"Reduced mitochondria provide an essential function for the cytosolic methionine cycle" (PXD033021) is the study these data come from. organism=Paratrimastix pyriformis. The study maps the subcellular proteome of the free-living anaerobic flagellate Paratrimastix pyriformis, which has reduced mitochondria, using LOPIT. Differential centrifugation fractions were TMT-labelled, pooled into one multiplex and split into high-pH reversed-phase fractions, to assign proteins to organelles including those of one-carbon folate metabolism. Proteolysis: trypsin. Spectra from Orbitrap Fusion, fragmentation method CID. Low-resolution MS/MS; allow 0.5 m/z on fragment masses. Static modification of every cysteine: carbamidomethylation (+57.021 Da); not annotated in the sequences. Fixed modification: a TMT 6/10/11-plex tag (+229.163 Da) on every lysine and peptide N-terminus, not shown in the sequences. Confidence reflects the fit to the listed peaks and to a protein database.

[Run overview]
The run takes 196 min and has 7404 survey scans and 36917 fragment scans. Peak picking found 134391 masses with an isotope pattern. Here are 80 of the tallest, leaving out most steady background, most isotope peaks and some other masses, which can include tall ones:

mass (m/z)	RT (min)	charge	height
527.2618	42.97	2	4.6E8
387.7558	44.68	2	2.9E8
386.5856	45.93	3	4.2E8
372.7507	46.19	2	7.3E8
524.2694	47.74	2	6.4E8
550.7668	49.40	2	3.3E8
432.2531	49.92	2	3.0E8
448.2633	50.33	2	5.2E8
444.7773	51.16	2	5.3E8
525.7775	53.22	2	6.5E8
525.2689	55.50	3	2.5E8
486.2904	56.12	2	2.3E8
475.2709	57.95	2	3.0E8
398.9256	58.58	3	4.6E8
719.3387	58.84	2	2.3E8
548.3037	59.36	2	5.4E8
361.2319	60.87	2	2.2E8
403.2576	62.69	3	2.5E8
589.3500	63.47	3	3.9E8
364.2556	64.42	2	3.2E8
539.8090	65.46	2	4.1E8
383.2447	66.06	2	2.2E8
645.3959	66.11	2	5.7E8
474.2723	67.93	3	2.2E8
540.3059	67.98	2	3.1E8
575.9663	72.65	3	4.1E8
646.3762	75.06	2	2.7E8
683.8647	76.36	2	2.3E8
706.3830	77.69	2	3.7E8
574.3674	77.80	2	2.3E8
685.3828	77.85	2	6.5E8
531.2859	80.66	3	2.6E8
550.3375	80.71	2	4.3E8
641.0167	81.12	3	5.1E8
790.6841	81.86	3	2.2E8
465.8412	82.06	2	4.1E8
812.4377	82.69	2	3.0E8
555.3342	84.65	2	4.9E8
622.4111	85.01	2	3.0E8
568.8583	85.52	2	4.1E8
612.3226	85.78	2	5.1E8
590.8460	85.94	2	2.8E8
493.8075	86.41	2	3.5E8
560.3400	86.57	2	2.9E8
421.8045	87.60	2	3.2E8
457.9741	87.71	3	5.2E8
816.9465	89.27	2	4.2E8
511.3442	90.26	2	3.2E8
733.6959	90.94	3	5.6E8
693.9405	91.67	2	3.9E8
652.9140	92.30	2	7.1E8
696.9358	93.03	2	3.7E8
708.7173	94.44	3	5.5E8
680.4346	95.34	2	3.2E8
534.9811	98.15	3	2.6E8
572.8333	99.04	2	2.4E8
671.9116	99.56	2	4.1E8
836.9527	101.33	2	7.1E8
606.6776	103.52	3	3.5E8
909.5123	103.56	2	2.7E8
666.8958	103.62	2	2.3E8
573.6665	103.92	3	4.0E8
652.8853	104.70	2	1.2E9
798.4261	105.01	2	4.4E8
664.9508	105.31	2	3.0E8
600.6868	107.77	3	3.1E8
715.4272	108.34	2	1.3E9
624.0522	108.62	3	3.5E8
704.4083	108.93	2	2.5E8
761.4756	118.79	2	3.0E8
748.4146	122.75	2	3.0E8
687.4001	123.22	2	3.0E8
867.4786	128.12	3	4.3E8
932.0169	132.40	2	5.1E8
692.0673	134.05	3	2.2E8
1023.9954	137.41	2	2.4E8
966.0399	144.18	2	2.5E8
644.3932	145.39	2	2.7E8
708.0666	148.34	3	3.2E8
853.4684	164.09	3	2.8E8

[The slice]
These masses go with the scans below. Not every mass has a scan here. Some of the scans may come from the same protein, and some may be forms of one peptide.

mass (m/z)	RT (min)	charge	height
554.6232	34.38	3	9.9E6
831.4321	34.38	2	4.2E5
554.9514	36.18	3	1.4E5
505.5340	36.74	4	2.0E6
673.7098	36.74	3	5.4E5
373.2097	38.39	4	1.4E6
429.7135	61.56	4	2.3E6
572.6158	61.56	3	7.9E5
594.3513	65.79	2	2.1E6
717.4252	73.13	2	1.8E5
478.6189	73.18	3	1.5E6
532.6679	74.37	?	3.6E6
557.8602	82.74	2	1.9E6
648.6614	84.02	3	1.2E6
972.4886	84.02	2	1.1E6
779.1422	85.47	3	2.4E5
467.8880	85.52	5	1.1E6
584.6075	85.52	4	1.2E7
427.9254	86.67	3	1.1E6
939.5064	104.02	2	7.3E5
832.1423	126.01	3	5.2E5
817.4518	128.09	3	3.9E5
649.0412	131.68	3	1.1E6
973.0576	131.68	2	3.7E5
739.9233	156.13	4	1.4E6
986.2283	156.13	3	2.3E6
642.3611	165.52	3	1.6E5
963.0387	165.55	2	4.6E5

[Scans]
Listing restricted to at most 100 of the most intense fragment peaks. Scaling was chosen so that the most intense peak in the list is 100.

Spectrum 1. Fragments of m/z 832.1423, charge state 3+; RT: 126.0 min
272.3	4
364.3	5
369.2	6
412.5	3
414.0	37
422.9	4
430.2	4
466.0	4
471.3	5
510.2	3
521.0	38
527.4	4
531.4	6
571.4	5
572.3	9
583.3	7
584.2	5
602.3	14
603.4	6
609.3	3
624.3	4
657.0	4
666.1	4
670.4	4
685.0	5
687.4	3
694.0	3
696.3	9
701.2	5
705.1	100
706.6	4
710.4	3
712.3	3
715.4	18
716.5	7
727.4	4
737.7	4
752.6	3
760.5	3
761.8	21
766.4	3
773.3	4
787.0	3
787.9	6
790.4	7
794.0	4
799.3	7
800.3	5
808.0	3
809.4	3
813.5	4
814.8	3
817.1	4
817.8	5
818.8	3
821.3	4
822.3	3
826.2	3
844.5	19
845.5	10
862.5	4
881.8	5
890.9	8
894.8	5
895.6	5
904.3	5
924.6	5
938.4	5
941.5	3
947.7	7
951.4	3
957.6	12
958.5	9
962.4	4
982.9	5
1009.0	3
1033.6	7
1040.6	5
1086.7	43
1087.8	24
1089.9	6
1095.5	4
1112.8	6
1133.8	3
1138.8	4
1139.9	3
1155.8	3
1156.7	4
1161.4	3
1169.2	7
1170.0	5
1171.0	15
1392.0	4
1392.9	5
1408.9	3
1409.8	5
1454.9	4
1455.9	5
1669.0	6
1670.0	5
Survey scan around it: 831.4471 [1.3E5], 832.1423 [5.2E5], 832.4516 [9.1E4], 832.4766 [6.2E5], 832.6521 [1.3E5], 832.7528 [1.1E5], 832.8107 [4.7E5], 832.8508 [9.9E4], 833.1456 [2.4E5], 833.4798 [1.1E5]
Potential peptides:
* SITAIEIEPGVDVDVTVVRPR	secure
Fragment assignments:
| m/z | ion |
|---|---|
| 705.1 | y13++ |
| 1086.7 | b8+ |
| 521.0 | y9++ |
| 414.0 | y7++ |
| 1087.8 | b8+ M+1 |
| 844.5 | b6+ |
| 715.4 | b5+ |
| 602.3 | b4+ |
| 957.6 | b7+ |
| 845.5 | b6+ M+1 |
| 696.3 | y13-NH3++ or y13-H2O++ |
| 958.5 | b7+ M+1 |
| 716.5 | b5+ M+1 |
| 531.4 | b3+ |
| 603.4 | b4+ M+1 |
| 1669.0 | b14+ |
| 1670.0 | b14+ M+1 |
| 1040.6 | y9+ |
| 272.3 | y2+ |
| 727.4 | y6+ |
| 527.4 | y4+ |
| 1454.9 | b12+ |
| 670.4 | b11++ |
| 430.2 | b2+ |
| 1408.9 | y13+ |
| 941.5 | y8+ |
| 710.4 | y6-NH3+ |

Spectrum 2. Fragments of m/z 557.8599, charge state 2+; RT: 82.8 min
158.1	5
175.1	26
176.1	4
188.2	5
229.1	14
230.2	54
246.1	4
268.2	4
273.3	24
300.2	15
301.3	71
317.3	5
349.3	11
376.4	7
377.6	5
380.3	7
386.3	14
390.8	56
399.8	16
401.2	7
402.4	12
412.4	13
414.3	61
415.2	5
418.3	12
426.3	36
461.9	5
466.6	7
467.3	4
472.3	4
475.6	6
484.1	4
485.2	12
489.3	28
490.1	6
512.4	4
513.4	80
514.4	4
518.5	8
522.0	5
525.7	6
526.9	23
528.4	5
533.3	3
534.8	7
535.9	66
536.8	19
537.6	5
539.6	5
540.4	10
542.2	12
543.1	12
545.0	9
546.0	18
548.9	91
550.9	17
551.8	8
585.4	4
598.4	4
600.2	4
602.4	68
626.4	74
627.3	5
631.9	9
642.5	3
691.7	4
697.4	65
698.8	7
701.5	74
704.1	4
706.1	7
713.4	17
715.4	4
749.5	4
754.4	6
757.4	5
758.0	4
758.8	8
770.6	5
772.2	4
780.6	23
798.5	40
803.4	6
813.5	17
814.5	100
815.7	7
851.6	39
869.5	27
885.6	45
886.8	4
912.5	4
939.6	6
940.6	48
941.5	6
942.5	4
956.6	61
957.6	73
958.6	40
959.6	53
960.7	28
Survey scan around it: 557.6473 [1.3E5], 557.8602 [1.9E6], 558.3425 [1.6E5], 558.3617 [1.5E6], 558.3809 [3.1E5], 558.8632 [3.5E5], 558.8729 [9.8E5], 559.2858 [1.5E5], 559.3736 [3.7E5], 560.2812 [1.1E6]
Potential peptides:
* ALVLATAAR	secure
Fragment assignments:
| m/z | ion |
|---|---|
| 814.5 | y8+ |
| 548.9 | precursor-H2O++ |
| 513.4 | b3+ |
| 701.5 | y7+ |
| 626.4 | b4+ |
| 301.3 | b1+ |
| 602.4 | y6+ |
| 697.4 | b5+ |
| 414.3 | b2+ |
| 940.6 | b8+ |
| 798.5 | b6+ |
| 851.6 | b7-H2O+ |
| 489.3 | y5+ |
| 869.5 | b7+ |
| 175.1 | y1+ |
| 273.3 | a1+ |
| 300.2 | y3-NH3+ |
| 229.1 | y2-NH3+ |
| 386.3 | a2+ |
| 418.3 | y4+ |
| 485.2 | a3+ |
| 815.7 | y8+ M+1 |
| 401.2 | y4-NH3+ |
| 941.5 | b8+ M+1 |
| 490.1 | y5+ M+1 |
| 158.1 | y1-NH3+ |
| 317.3 | y3+ |
| 627.3 | b4+ M+1 |
| 415.2 | b2+ M+1 |
| 514.4 | b3+ M+1 |
| 472.3 | y5-NH3+ |
| 598.4 | a4+ |
| 246.1 | y2+ |

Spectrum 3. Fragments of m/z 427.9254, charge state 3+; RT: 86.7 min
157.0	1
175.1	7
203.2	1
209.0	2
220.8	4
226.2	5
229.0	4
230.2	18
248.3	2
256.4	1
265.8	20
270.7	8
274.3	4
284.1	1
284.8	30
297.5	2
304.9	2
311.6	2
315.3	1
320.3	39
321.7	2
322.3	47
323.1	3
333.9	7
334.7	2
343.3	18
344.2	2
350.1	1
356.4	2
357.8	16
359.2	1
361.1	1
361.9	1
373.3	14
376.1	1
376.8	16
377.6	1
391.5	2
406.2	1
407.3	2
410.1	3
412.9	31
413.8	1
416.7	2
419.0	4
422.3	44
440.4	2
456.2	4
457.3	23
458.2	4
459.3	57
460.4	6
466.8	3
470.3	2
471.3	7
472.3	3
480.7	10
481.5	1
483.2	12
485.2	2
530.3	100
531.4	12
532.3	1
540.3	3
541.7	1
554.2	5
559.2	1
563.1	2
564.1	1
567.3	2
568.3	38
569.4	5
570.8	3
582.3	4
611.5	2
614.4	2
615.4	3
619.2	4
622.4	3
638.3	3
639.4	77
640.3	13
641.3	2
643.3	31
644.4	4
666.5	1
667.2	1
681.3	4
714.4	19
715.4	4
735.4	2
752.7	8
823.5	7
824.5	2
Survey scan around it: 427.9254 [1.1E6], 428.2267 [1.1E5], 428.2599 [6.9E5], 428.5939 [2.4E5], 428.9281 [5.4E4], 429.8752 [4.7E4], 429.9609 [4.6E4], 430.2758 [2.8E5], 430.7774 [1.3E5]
Potential peptides:
* LPQALAHFR	secure
Fragment assignments:
| m/z | ion |
|---|---|
| 530.3 | y4+ |
| 639.4 | b4+ |
| 459.3 | y3+ |
| 322.3 | y5++ |
| 320.3 | b4++ |
| 568.3 | b3+ |
| 643.3 | y5+ |
| 284.8 | b3++ |
| 265.8 | y4++ |
| 714.4 | y6+ |
| 343.3 | b1+ |
| 230.2 | y3++ |
| 357.8 | y6++ |
| 376.8 | b5++ |
| 640.3 | b4+ M+1 |
| 531.4 | y4+ M+1 |
| 480.7 | b7++ |
| 823.5 | b6+ |
| 175.1 | y1+ |
| 460.4 | y3+ M+1 |
| 569.4 | b3+ M+1 |
| 644.4 | y5+ M+1 |
| 715.4 | y6+ M+1 |
| 470.3 | y8++ |
| 824.5 | b6+ M+1 |

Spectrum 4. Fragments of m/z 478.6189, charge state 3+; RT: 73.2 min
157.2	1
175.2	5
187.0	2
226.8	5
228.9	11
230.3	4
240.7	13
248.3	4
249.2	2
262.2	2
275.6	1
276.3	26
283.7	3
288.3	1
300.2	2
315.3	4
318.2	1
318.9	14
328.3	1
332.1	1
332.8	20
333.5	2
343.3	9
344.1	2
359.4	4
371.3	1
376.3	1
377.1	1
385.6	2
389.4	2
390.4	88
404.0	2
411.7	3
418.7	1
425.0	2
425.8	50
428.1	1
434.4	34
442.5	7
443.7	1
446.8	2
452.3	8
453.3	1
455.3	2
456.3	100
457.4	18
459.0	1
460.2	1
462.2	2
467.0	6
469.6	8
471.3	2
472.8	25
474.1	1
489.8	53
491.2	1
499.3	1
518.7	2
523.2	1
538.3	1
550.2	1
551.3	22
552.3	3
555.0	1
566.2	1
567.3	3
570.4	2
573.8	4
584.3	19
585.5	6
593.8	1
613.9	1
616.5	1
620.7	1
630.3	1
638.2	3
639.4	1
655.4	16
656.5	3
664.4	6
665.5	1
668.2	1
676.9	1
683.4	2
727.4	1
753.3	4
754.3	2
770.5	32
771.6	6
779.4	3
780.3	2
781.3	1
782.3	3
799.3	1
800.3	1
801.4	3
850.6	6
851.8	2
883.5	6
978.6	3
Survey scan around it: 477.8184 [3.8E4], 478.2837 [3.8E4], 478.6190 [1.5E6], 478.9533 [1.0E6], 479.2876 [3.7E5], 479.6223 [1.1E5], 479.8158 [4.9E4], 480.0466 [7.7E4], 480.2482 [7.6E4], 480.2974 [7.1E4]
Potential peptides:
* LHALDAQPALR	secure
Fragment assignments:
| m/z | ion |
|---|---|
| 456.3 | y4+ |
| 390.4 | b5++ |
| 489.8 | b7++ |
| 425.8 | b6++ |
| 770.5 | y7+ |
| 276.3 | b3++ |
| 472.8 | precursor-H2O+++ |
| 551.3 | b3+ |
| 332.8 | b4++ |
| 584.3 | y5+ |
| 457.4 | y4+ M+1 |
| 655.4 | y6+ |
| 240.7 | b2++ |
| 228.9 | y4++ |
| 343.3 | b1+ |
| 452.3 | a2+ |
| 771.6 | y7+ M+1 |
| 664.4 | b4+ |
| 585.5 | y5+ M+1 |
| 850.6 | b6+ |
| 883.5 | y8+ |
| 175.2 | y1+ |
| 573.8 | b9++ |
| 359.4 | y3+ |
| 315.3 | a1+ |
| 779.4 | b5+ |
| 656.5 | y6+ M+1 |
| 978.6 | b7+ |
| 552.3 | b3+ M+1 |
| 567.3 | y5-NH3+ |
| 851.8 | b6+ M+1 |
| 780.3 | b5+ M+1 |
| 665.5 | b4+ M+1 |

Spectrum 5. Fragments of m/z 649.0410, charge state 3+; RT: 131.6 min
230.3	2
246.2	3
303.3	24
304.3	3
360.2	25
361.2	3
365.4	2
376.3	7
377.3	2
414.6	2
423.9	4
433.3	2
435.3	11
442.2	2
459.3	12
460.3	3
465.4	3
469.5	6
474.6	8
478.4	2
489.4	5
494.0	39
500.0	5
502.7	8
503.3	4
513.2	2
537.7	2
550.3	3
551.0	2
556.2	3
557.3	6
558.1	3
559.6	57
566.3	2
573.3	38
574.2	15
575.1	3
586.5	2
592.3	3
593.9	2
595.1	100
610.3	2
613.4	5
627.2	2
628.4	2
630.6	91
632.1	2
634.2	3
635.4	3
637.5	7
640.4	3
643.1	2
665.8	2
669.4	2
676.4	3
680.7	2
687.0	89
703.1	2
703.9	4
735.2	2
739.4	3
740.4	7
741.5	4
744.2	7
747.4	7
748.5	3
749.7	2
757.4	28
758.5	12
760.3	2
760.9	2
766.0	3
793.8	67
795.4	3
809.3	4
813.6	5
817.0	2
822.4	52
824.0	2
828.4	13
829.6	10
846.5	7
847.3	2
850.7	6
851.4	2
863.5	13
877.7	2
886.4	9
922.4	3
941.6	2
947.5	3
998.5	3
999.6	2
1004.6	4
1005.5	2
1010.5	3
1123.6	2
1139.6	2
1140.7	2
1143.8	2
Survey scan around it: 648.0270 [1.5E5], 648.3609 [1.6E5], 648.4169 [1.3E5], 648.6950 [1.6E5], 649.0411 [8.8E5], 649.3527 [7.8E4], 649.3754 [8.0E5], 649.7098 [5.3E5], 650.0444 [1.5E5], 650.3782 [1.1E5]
Potential peptides:
* FTPTAVTGLAALNVGGAR	secure
Fragment assignments:
| m/z | ion |
|---|---|
| 595.1 | b10++ |
| 630.6 | b11++ |
| 687.0 | b12++ |
| 793.8 | b14++ |
| 559.6 | b9++ |
| 822.4 | b15++ |
| 573.3 | y6+ |
| 757.4 | y8+ |
| 360.2 | y4+ |
| 303.3 | y3+ |
| 574.2 | y6+ M+1 |
| 828.4 | y9+ or b6-H2O+ |
| 758.5 | y8+ M+1 |
| 459.3 | y5+ |
| 886.4 | b17++ |
| 474.6 | b7++ |
| 502.7 | b8++ |
| 747.4 | b5+ |
| 846.5 | b6+ |
| 740.4 | y8-NH3+ |
| 557.3 | b3-H2O+ |
| 1004.6 | b8+ |
| 741.5 | y8-NH3+ M+1 |
| 246.2 | y2+ |
| 748.5 | b5+ M+1 |
| 361.2 | y4+ M+1 |
| 635.4 | y14++ |
| 676.4 | b4+ |
| 998.5 | y11+ |
| 947.5 | b7+ |
| 558.1 | b3-H2O+ M+1 |
| 669.4 | y7-NH3+ |
| 1005.5 | b8+ M+1 |
| 847.3 | b6+ M+1 |
| 941.6 | y10+ |
| 999.6 | y11+ M+1 |

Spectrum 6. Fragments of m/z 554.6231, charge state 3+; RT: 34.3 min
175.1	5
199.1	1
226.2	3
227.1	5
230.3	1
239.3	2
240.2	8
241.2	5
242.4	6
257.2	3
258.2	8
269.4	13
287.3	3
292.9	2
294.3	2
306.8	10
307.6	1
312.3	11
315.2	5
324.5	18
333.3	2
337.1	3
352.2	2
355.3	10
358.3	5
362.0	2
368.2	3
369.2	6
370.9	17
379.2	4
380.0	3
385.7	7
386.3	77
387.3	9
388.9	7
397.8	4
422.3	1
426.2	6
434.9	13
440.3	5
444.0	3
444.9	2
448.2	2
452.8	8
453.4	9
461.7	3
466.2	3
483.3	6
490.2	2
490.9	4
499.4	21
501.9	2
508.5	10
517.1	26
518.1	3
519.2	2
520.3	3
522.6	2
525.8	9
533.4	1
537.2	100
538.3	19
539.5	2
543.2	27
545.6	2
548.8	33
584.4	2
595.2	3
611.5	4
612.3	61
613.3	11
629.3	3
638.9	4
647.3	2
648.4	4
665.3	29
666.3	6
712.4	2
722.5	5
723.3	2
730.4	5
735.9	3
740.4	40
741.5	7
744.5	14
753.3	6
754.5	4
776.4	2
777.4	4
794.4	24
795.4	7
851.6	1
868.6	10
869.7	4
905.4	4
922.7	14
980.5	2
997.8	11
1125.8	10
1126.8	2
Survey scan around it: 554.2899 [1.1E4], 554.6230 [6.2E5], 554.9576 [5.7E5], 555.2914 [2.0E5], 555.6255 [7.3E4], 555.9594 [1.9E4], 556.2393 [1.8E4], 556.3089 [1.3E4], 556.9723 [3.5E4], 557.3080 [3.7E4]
Potential peptides:
* GVPEQQEQPQHR	secure
Fragment assignments:
| m/z | ion |
|---|---|
| 537.2 | y4+ |
| 386.3 | b2+ |
| 612.3 | b4+ or b9++ |
| 740.4 | b5+ |
| 548.8 | precursor-H2O+++ |
| 665.3 | y5+ |
| 794.4 | y6+ |
| 499.4 | b7++ |
| 538.3 | y4+ M+1 |
| 370.9 | b5++ |
| 744.5 | b11++ |
| 922.7 | y7+ |
| 434.9 | b6++ |
| 269.4 | y4++ |
| 312.3 | y2+ |
| 997.8 | b7+ |
| 306.8 | b4++ |
| 868.6 | b6+ |
| 1125.8 | b8+ |
| 525.8 | y8++ |
| 387.3 | b2+ M+1 |
| 452.8 | y7-H2O++ |
| 741.5 | b5+ M+1 |
| 795.4 | y6+ M+1 |
| 666.3 | y5+ M+1 |
| 483.3 | b3+ |
| 358.3 | a2+ |
| 440.3 | y3+ |
| 175.1 | y1+ |
| 722.5 | b5-H2O+ |
| 638.9 | y10++ |
| 397.8 | y6++ |
| 869.7 | b6+ M+1 |
| 287.3 | b1+ |
| 1126.8 | b8+ M+1 |

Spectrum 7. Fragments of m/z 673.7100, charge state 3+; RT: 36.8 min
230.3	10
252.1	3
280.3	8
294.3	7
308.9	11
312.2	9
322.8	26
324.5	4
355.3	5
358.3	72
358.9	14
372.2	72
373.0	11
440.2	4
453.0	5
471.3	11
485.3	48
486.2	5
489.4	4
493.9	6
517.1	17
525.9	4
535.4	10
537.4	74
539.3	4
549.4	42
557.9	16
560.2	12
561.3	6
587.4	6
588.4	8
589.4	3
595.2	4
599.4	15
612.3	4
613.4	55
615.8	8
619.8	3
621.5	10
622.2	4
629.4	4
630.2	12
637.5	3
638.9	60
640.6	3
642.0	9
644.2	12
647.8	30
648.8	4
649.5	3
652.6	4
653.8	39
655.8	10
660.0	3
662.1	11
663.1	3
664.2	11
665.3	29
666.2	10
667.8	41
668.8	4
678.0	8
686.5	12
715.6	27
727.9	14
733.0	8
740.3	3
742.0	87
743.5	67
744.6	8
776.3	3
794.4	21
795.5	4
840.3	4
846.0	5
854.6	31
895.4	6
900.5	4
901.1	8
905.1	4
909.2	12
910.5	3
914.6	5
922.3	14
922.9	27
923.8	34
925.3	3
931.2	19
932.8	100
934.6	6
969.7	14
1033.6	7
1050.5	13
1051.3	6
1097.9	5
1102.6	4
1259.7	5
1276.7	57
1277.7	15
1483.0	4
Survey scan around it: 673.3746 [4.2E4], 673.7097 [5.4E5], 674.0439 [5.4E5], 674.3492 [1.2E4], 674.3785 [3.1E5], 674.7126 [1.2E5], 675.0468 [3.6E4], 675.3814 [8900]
Relative to scan 6, this peptide measures about 357.26 Da heavier. Recurring here: that scan's y2+, y3+, y4+, y5+, y6+, y8++ and y10++. Moved by the same mass, divided by the ion's charge: that scan's b1+ to 644.2 (b2+ here), b2+ to 743.5 (b3+ here), b4++ to 485.3 (b5++ here), b5+ to 1097.9 (b6+ here), b5++ to 549.4 (b6++ here).
Potential peptides:
* KGVPEQQEQPQHR	secure
Fragment assignments:
| m/z | ion |
|---|---|
| 742.0 | b9++ |
| 537.4 | y4+ |
| 372.2 | b3++ |
| 743.5 | b3+ |
| 638.9 | y10++ |
| 1276.7 | y10+ |
| 613.4 | b7++ |
| 485.3 | b5++ |
| 549.4 | b6++ |
| 667.8 | precursor-H2O+++ |
| 854.6 | b11++ |
| 665.3 | y5+ |
| 715.6 | a3+ |
| 922.9 | b12++ |
| 322.8 | b2++ |
| 794.4 | y6+ |
| 1277.7 | y10+ M+1 |
| 969.7 | b5+ |
| 1050.5 | y8+ |
| 644.2 | b2+ |
| 666.2 | y5+ M+1 |
| 312.2 | y2+ |
| 744.6 | b3+ M+1 |
| 678.0 | b8++ |
| 587.4 | b1+ |
| 1097.9 | b6+ |
| 440.2 | y3+ |
| 525.9 | y8++ |
| 795.5 | y6+ M+1 |
| 1483.0 | b9+ |

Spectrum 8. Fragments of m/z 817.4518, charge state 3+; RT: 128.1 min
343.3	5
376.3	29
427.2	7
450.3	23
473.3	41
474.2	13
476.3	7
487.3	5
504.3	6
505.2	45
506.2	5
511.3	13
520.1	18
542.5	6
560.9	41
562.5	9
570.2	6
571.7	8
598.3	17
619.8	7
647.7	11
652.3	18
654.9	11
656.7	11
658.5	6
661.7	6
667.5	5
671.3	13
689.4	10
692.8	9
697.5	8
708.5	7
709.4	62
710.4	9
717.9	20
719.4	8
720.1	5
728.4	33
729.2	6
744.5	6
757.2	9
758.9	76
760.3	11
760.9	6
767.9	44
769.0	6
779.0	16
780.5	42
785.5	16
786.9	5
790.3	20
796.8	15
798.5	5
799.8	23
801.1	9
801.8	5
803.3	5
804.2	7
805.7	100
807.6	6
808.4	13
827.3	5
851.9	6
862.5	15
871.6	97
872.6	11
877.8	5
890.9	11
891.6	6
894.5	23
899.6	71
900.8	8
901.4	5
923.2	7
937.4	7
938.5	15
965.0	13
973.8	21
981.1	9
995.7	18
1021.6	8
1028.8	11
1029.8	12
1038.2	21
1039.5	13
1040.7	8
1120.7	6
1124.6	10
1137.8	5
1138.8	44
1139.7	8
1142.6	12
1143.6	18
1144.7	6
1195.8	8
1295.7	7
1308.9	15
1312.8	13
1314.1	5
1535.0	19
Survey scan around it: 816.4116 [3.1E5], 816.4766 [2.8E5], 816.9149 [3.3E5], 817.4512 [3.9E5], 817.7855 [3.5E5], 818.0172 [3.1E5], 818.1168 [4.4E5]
Potential peptides:
* LGAAEGPLTVGIM(ox)TNAGFEK	secure
Fragment assignments:
| m/z | ion |
|---|---|
| 871.6 | b16++ |
| 709.4 | y4+ |
| 505.2 | y2+ |
| 1138.8 | b10+ |
| 780.5 | y5+ |
| 560.9 | b10-H2O++ |
| 728.4 | b6+ or b13++ |
| 376.3 | y1+ |
| 894.5 | y6+ |
| 1038.2 | b19++ |
| 973.8 | b18++ |
| 652.3 | y3+ |
| 995.7 | y7+ |
| 598.3 | b11++ |
| 779.0 | b14++ |
| 938.5 | b8+ |
| 1308.9 | b12+ |
| 1312.8 | y10+ |
| 1039.5 | b9+ |
| 671.3 | b5+ |
| 1142.6 | y8+ |
| 656.7 | y10++ |
| 654.9 | b12++ |
| 890.9 | y15++ or b17-H2O++ |
| 1124.6 | y8-H2O+ |
| 757.2 | y12++ |
| 697.5 | y11-H2O++ |
| 1195.8 | b11+ |
| 1021.6 | b9-H2O+ |
| 1040.7 | b9+ M+1 |
| 719.4 | b13-H2O++ |
| 1139.7 | b10+ M+1 |
| 1295.7 | y10-NH3+ |
| 542.5 | b4+ |
| 1120.7 | b10-H2O+ |
| 506.2 | y2+ M+1 |
| 343.3 | b1+ |
| 487.3 | y2-H2O+ |

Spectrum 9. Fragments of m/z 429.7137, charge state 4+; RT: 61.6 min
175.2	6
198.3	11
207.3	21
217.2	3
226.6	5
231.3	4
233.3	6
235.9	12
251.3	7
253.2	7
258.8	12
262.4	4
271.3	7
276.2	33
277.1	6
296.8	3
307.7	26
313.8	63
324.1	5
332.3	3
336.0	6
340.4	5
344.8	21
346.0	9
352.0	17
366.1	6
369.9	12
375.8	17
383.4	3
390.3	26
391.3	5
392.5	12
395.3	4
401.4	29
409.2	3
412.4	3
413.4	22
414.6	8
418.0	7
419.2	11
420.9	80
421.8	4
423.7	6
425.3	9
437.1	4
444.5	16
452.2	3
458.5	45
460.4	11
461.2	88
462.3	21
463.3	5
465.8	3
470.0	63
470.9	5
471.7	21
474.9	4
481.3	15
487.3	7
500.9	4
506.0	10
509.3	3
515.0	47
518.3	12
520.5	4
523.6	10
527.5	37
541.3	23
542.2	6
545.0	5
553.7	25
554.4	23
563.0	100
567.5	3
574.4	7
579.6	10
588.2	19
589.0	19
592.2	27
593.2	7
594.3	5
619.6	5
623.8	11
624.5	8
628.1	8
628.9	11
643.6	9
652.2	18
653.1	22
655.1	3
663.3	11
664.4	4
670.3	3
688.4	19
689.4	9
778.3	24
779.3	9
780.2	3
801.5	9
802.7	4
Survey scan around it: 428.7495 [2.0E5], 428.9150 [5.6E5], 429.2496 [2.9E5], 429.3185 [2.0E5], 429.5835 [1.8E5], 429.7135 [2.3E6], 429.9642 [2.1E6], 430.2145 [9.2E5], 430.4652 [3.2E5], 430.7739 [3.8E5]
Potential peptides:
* CAMADHLFAGHTR	secure
Fragment assignments:
| m/z | ion |
|---|---|
| 563.0 | y10++ |
| 461.2 | b2+ |
| 313.8 | y8+++ |
| 470.0 | y8++ |
| 515.0 | b7++ |
| 458.5 | b6++ |
| 527.5 | y9++ |
| 276.2 | y2+ |
| 401.4 | y7++ |
| 592.2 | b3+ |
| 390.3 | b1+ |
| 778.3 | b5+ |
| 541.3 | y5+ |
| 344.8 | y6++ |
| 207.3 | y3++ |
| 462.3 | b2+ M+1 |
| 688.4 | y6+ |
| 588.2 | b8++ |
| 652.2 | b10++ |
| 623.8 | b9++ |
| 663.3 | b4+ |
| 801.5 | y7+ |
| 779.3 | b5+ M+1 |
| 425.3 | precursor-H2O++++ |
| 689.4 | y6+ M+1 |
| 593.2 | b3+ M+1 |
| 542.2 | y5+ M+1 |
| 175.2 | y1+ |
| 391.3 | b1+ M+1 |
| 664.4 | b4+ M+1 |
| 802.7 | y7+ M+1 |

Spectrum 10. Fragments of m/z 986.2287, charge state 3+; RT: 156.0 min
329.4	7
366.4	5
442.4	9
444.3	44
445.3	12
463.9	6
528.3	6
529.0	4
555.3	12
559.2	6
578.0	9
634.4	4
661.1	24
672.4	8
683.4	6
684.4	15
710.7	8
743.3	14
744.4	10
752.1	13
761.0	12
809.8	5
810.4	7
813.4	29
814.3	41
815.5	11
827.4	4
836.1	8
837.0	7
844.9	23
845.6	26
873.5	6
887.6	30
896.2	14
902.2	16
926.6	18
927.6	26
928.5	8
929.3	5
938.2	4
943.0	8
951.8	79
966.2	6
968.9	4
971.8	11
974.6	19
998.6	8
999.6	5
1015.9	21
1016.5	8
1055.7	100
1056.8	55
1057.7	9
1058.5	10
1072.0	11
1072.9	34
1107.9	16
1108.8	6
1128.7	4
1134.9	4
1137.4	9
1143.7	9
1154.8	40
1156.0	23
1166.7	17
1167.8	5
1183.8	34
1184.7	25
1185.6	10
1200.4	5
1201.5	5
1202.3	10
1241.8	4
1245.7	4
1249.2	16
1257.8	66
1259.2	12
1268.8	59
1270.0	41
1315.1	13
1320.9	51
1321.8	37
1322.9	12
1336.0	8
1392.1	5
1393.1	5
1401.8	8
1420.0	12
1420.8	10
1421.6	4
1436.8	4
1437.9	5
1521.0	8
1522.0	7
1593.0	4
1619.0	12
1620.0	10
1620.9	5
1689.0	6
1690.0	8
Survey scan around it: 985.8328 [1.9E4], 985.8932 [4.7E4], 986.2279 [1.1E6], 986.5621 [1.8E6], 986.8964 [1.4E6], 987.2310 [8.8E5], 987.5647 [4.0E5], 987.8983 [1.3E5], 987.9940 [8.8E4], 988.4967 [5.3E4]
Potential peptides:
* VIIEELEVNPATVHQGALAALDGVLR	secure
Fragment assignments:
| m/z | ion |
|---|---|
| 1055.7 | y11+ or b7+ |
| 951.8 | y19++ or b15++ |
| 1268.8 | b9+ |
| 1320.9 | y13+ |
| 444.3 | y4+ |
| 814.3 | y8+ |
| 1270.0 | b9+ M+1 |
| 1154.8 | b8+ |
| 1321.8 | y13+ M+1 |
| 1072.9 | y21++ |
| 1183.8 | y12+ |
| 887.6 | b14++ |
| 813.4 | b5+ |
| 927.6 | y9+ |
| 1184.7 | y12+ M+1 |
| 661.1 | y13++ |
| 1156.0 | b8+ M+1 |
| 844.9 | y17++ |
| 1015.9 | b17++ |
| 926.6 | b6+ |
| 1166.7 | y12-NH3+ |
| 1107.9 | b19++ |
| 902.2 | y18++ |
| 684.4 | b4+ |
| 743.3 | y7+ |
| 1315.1 | y25++ |
| 752.1 | y15-H2O++ |
| 1420.0 | y14+ |
| 1619.0 | b13-H2O+ |
| 445.3 | y4+ M+1 |
| 761.0 | y15++ |
| 815.5 | y8+ M+1 |
| 1620.0 | b13-H2O+ M+1 |
| 1420.8 | y14+ M+1 |
| 1137.4 | y22++ |
| 442.4 | b2+ |
| 1521.0 | y15+ |
| 710.7 | y14++ |
| 672.4 | y6+ |
| 836.1 | y17-H2O++ |
| 1690.0 | y17+ M+1 |
| 998.6 | y10+ |
| 928.5 | y9+ M+1 |
| 1522.0 | y15+ M+1 |
| 329.4 | b1+ |
| 1689.0 | y17+ |
| 559.2 | y5+ |
| 1167.8 | y12-NH3+ M+1 |
| 999.6 | y10+ M+1 |
| 1392.1 | b25++ |
| 1436.8 | b11+ |

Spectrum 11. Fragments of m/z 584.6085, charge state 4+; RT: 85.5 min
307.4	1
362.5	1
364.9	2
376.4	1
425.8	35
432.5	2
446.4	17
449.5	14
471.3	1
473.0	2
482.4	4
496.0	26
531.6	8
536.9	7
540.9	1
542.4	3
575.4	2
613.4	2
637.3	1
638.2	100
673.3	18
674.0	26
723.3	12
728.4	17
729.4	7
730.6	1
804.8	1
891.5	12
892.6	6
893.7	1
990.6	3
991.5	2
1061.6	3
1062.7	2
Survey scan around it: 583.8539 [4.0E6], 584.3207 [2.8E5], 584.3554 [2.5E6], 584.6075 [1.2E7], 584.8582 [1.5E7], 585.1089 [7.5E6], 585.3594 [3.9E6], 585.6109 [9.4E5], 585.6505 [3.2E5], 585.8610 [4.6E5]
Potential peptides:
* AVAAADYVAPPKPLHK	secure
Fragment assignments:
| m/z | ion |
|---|---|
| 638.2 | y7++ |
| 496.0 | b8++ |
| 673.3 | y8++ or y15-H2O+++ |
| 446.4 | b7++ |
| 728.4 | b6+ |
| 449.5 | y8+++ |
| 891.5 | b7+ |
| 723.3 | y9++ or y4+ |
| 531.6 | b9++ |
| 536.9 | y10+++ |
| 729.4 | b6+ M+1 |
| 892.6 | b7+ M+1 |
| 482.4 | y9+++ |
| 1061.6 | b9+ |
| 542.4 | b4+ |
| 990.6 | b8+ |
| 575.4 | y11+++ |
| 613.4 | b5+ |
| 991.5 | b8+ M+1 |

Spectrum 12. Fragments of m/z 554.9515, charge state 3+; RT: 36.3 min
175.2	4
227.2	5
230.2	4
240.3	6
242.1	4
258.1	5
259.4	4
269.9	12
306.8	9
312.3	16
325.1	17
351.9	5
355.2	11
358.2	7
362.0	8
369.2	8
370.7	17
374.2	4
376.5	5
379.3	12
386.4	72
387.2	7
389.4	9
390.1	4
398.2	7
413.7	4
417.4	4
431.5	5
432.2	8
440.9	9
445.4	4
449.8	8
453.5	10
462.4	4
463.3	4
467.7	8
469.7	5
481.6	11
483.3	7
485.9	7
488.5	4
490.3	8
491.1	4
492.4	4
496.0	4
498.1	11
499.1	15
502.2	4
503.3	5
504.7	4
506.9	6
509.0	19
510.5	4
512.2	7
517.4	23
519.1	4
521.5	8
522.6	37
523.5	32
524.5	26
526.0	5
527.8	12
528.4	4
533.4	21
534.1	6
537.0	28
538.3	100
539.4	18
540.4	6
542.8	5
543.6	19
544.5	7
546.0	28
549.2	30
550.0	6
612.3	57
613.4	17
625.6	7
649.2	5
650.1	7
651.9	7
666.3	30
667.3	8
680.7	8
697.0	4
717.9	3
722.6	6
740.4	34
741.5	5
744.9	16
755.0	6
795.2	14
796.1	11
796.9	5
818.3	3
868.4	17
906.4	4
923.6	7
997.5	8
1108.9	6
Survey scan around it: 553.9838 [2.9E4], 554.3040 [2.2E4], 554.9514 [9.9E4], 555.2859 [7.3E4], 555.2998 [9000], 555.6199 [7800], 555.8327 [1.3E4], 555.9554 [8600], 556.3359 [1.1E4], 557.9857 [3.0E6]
Against scan 6, this peptide measures about 0.99 Da heavier. Shared peaks include that scan's b5++, b6+, b7+, b7++, b11++, y1+, y2+ and y6++.
Potential peptides:
* GVPEQQEQPQ(deam)HR	secure
Fragment assignments:
| m/z | ion |
|---|---|
| 538.3 | y4+ |
| 386.4 | b2+ |
| 612.3 | b4+ or b9++ |
| 740.4 | b5+ |
| 666.3 | y5+ |
| 549.2 | precursor-H2O+++ |
| 517.4 | y8-H2O++ |
| 539.4 | y4+ M+1 |
| 370.7 | b5++ |
| 868.4 | b6+ |
| 744.9 | b11++ |
| 312.3 | y2+ |
| 499.1 | b7++ |
| 269.9 | y4++ |
| 306.8 | b4++ |
| 389.4 | y6-H2O++ |
| 490.3 | b7-H2O++ |
| 997.5 | b7+ |
| 667.3 | y5+ M+1 |
| 358.2 | a2+ |
| 923.6 | y7+ |
| 483.3 | b3+ |
| 398.2 | y6++ |
| 741.5 | b5+ M+1 |
| 462.4 | y7++ |
| 175.2 | y1+ |

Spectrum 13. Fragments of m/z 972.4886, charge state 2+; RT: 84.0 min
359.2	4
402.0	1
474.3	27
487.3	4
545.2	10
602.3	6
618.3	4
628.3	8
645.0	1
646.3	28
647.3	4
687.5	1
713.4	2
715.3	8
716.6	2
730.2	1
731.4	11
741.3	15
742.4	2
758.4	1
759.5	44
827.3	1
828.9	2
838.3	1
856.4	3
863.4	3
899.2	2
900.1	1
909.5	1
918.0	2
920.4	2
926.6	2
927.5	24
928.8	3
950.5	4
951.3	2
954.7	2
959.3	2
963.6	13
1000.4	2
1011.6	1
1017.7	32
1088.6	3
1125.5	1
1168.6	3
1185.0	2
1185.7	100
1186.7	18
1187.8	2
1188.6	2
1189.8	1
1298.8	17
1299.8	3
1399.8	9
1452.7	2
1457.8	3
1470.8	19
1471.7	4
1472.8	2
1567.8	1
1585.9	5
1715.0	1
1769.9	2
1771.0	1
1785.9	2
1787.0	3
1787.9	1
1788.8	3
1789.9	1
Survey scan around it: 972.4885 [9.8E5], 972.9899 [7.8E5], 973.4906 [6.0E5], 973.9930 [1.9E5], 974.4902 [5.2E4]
Potential peptides:
* EDATLPAPGCSEQALR	secure
Fragment assignments:
| m/z | ion |
|---|---|
| 1185.7 | y11+ |
| 759.5 | b5+ |
| 1017.7 | y9+ |
| 646.3 | b4+ |
| 474.3 | b2+ |
| 927.5 | b7+ |
| 1470.8 | y14+ |
| 1186.7 | y11+ M+1 |
| 1298.8 | y12+ |
| 741.3 | b5-H2O+ |
| 963.6 | precursor-H2O++ |
| 731.4 | a5+ |
| 545.2 | b3+ |
| 1399.8 | y13+ |
| 628.3 | b4-H2O+ |
| 618.3 | a4+ |
| 1471.7 | y14+ M+1 |
| 487.3 | y4+ |
| 647.3 | b4+ M+1 |
| 1457.8 | b12+ |
| 856.4 | b6+ |
| 1168.6 | y11-NH3+ |
| 1088.6 | y10+ |
| 863.4 | y7+ |
| 1299.8 | y12+ M+1 |
| 920.4 | y8+ |
| 1769.9 | b15+ |
| 1000.4 | y9-NH3+ |
| 742.4 | b5-H2O+ M+1 |
| 1771.0 | b15+ M+1 |

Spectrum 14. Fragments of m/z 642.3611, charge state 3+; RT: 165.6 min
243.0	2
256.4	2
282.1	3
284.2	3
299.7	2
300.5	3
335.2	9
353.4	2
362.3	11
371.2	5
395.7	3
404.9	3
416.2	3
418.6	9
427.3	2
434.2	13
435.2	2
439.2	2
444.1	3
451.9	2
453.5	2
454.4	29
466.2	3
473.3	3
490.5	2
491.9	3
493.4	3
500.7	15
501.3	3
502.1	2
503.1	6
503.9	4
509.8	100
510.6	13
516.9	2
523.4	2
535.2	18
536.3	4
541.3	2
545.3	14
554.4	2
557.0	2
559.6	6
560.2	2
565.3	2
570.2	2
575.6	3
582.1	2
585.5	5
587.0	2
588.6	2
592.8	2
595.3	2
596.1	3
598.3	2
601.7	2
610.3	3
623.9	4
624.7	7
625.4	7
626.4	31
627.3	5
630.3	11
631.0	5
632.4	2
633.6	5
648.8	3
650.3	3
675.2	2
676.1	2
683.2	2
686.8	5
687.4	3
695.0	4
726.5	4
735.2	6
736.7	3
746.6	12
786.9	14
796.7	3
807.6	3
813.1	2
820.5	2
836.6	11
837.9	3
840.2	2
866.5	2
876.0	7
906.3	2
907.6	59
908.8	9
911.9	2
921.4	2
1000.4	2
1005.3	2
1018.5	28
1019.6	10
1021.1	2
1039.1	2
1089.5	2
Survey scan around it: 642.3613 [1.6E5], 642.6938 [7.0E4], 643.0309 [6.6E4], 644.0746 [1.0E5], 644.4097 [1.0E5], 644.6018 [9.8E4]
Potential peptides:
* WPIPLAPWSLTVCR	secure
Fragment assignments:
| m/z | ion |
|---|---|
| 509.8 | y8++ |
| 907.6 | b6+ |
| 626.4 | b3+ |
| 454.4 | b6++ |
| 1018.5 | y8+ |
| 535.2 | y4+ |
| 500.7 | y8-H2O++ |
| 545.3 | y9++ |
| 786.9 | b12-H2O++ |
| 434.2 | y3+ |
| 746.6 | b11++ or y13-H2O++ |
| 630.3 | y5-H2O+ or b9-H2O++ |
| 362.3 | b4++ |
| 836.6 | b5+ |
| 1019.6 | y8+ M+1 |
| 335.2 | y2+ |
| 876.0 | b13++ |
| 627.3 | b3+ M+1 |
| 650.3 | y11++ |
| 435.2 | y3+ M+1 |
| 921.4 | y7+ |
| 1089.5 | y9+ |

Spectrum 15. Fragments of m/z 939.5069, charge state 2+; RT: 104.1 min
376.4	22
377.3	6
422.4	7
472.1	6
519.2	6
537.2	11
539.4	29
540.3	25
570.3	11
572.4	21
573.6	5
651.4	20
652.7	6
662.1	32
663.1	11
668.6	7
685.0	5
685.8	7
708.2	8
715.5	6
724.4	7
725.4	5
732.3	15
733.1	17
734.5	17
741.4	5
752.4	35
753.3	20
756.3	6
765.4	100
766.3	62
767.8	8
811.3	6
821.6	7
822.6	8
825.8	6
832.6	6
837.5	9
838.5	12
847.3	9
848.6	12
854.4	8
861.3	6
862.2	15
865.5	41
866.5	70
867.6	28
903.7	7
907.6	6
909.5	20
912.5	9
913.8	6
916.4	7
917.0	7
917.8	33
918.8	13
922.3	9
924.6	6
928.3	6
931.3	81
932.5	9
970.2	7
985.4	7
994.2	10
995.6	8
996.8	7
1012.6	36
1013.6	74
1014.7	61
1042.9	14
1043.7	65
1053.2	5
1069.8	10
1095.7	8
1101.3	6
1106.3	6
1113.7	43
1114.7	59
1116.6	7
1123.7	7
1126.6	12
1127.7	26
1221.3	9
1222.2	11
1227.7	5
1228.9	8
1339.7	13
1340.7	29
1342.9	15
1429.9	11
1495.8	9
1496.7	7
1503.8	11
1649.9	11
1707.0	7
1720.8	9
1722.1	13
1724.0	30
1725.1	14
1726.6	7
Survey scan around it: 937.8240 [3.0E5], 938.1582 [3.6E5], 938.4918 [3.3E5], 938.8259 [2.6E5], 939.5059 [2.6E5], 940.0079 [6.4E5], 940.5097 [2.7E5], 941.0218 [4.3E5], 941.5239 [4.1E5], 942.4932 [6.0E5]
Potential peptides:
* GYSNTIFTPEYK	secure
Fragment assignments:
| m/z | ion |
|---|---|
| 765.4 | y4+ |
| 931.3 | precursor-NH3++ |
| 1013.6 | y6+ |
| 866.5 | y5+ |
| 766.3 | y4+ M+1 |
| 1113.7 | b8+ |
| 865.5 | b6+ |
| 1012.6 | b7+ |
| 752.4 | b5+ |
| 539.4 | y2+ |
| 867.6 | y5+ M+1 |
| 376.4 | y1+ |
| 651.4 | b4+ |
| 753.3 | b5+ M+1 |
| 734.5 | b5-H2O+ |
| 1339.7 | b10+ |
| 1126.6 | y7+ |
| 537.2 | b3+ |
| 837.5 | a6+ |
| 995.6 | b7-NH3+ or y6-H2O+ |
| 1095.7 | b8-H2O+ |
| 724.4 | a5+ |
| 422.4 | a2+ |
| 668.6 | y3+ |
| 519.2 | b3-H2O+ |
| 377.3 | y1+ M+1 |
| 1227.7 | y8+ |

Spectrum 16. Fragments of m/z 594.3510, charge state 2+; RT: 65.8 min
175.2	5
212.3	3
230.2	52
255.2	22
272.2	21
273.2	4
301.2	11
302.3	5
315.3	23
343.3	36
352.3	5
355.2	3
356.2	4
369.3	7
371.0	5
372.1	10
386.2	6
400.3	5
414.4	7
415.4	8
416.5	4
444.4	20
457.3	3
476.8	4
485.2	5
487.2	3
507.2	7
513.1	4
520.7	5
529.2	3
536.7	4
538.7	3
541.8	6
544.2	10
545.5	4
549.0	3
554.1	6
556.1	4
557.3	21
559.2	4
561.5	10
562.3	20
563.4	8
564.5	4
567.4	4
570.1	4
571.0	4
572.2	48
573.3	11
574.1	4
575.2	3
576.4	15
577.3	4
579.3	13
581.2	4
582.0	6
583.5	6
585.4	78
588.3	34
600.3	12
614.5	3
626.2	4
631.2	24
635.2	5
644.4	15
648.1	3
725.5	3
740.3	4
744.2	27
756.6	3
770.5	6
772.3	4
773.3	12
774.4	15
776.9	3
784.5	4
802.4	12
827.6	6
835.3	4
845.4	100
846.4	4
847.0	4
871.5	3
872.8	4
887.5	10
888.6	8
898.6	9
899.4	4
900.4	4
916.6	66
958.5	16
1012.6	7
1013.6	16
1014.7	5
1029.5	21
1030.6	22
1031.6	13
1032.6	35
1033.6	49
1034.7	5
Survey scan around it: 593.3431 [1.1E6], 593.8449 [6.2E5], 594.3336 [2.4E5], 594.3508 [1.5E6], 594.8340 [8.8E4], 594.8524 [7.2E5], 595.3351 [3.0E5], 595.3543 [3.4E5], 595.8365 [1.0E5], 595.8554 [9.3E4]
Potential peptides:
* ITLSGTNPR	secure
Fragment assignments:
| m/z | ion |
|---|---|
| 845.4 | y8+ |
| 585.4 | precursor-H2O++ |
| 916.6 | b7+ |
| 343.3 | b1+ |
| 744.2 | y7+ |
| 631.2 | y6+ |
| 315.3 | a1+ |
| 255.2 | y2-NH3+ |
| 272.2 | y2+ |
| 557.3 | b3+ |
| 444.4 | b2+ |
| 1013.6 | b8+ |
| 644.4 | b4+ |
| 802.4 | b6+ |
| 544.2 | y5+ |
| 898.6 | b7-H2O+ |
| 369.3 | y3-NH3+ |
| 386.2 | y3+ |
| 175.2 | y1+ |
| 1014.7 | b8+ M+1 |
| 846.4 | y8+ M+1 |
| 784.5 | b6-H2O+ |
| 487.2 | y4+ |

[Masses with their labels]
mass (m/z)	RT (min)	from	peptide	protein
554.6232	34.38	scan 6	GVPEQQEQPQHR	40S ribosomal protein S20 (A0ABQ8UUI0)
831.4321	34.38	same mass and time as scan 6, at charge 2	GVPEQQEQPQHR	40S ribosomal protein S20 (A0ABQ8UUI0)
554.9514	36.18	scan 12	GVPEQQEQPQ(deam)HR	40S ribosomal protein S20 (A0ABQ8UUI0)
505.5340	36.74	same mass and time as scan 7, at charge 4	KGVPEQQEQPQHR	40S ribosomal protein S20 (A0ABQ8UUI0)
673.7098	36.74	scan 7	KGVPEQQEQPQHR	40S ribosomal protein S20 (A0ABQ8UUI0)
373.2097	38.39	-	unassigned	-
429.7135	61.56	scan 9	CAMADHLFAGHTR	Acyl-CoA synthetase (A0ABQ8UNM6)
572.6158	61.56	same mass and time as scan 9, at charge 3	CAMADHLFAGHTR	Acyl-CoA synthetase (A0ABQ8UNM6)
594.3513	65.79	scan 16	ITLSGTNPR	40S ribosomal protein S20 (A0ABQ8UUI0)
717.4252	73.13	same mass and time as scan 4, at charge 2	LHALDAQPALR	Acyl-CoA synthetase (A0ABQ8UNM6)
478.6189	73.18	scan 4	LHALDAQPALR	Acyl-CoA synthetase (A0ABQ8UNM6)
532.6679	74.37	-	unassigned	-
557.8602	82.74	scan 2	ALVLATAAR	Anaphase-promoting complex subunit 1 (A0ABQ8UK94)
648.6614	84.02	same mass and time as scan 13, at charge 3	EDATLPAPGCSEQALR	Anaphase-promoting complex subunit 1 (A0ABQ8UK94)
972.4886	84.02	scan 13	EDATLPAPGCSEQALR	Anaphase-promoting complex subunit 1 (A0ABQ8UK94)
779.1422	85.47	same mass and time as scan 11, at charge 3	AVAAADYVAPPKPLHK	Acyl-CoA synthetase (A0ABQ8UNM6)
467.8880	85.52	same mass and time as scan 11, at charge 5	AVAAADYVAPPKPLHK	Acyl-CoA synthetase (A0ABQ8UNM6)
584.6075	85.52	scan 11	AVAAADYVAPPKPLHK	Acyl-CoA synthetase (A0ABQ8UNM6)
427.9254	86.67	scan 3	LPQALAHFR	Anaphase-promoting complex subunit 1 (A0ABQ8UK94)
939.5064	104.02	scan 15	GYSNTIFTPEYK	Acyl-CoA synthetase (A0ABQ8UNM6)
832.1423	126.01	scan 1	SITAIEIEPGVDVDVTVVRPR	40S ribosomal protein S20 (A0ABQ8UUI0)
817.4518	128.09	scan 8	LGAAEGPLTVGIM(ox)TNAGFEK	Acyl-CoA synthetase (A0ABQ8UNM6)
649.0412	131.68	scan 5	FTPTAVTGLAALNVGGAR	Anaphase-promoting complex subunit 1 (A0ABQ8UK94)
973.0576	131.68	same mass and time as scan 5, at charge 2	FTPTAVTGLAALNVGGAR	Anaphase-promoting complex subunit 1 (A0ABQ8UK94)
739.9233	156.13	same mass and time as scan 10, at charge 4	VIIEELEVNPATVHQGALAALDGVLR	Acyl-CoA synthetase (A0ABQ8UNM6)
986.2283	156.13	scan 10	VIIEELEVNPATVHQGALAALDGVLR	Acyl-CoA synthetase (A0ABQ8UNM6)
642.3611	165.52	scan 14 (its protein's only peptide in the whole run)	WPIPLAPWSLTVCR	DUF4380 domain-containing protein (A0ABQ8UMW6) (rests on one peptide)
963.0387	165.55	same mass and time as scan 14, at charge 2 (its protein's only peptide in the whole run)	WPIPLAPWSLTVCR	DUF4380 domain-containing protein (A0ABQ8UMW6) (rests on one peptide)

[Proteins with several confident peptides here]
- Scans 1, 6, 7, 12 and 16: 4 peptides of 40S ribosomal protein S20 (PAPYR_1964, A0ABQ8UUI0). These scans cover residues 10-22, 25-33 and 109-129 of its 133 residues.
- Scans 2, 3, 5 and 13: 4 peptides of Anaphase-promoting complex subunit 1 (PAPYR_4389, A0ABQ8UK94). These scans cover residues 238-255, 720-735, 740-748 and 1279-1287 of its 1837 residues.
- Scans 4, 8, 9, 10, 11 and 15: 6 peptides of Acyl-CoA synthetase (PAPYR_4350, A0ABQ8UNM6). These scans cover residues 237-262, 265-280, 434-444, 459-470 and 632-664 of its 818 residues.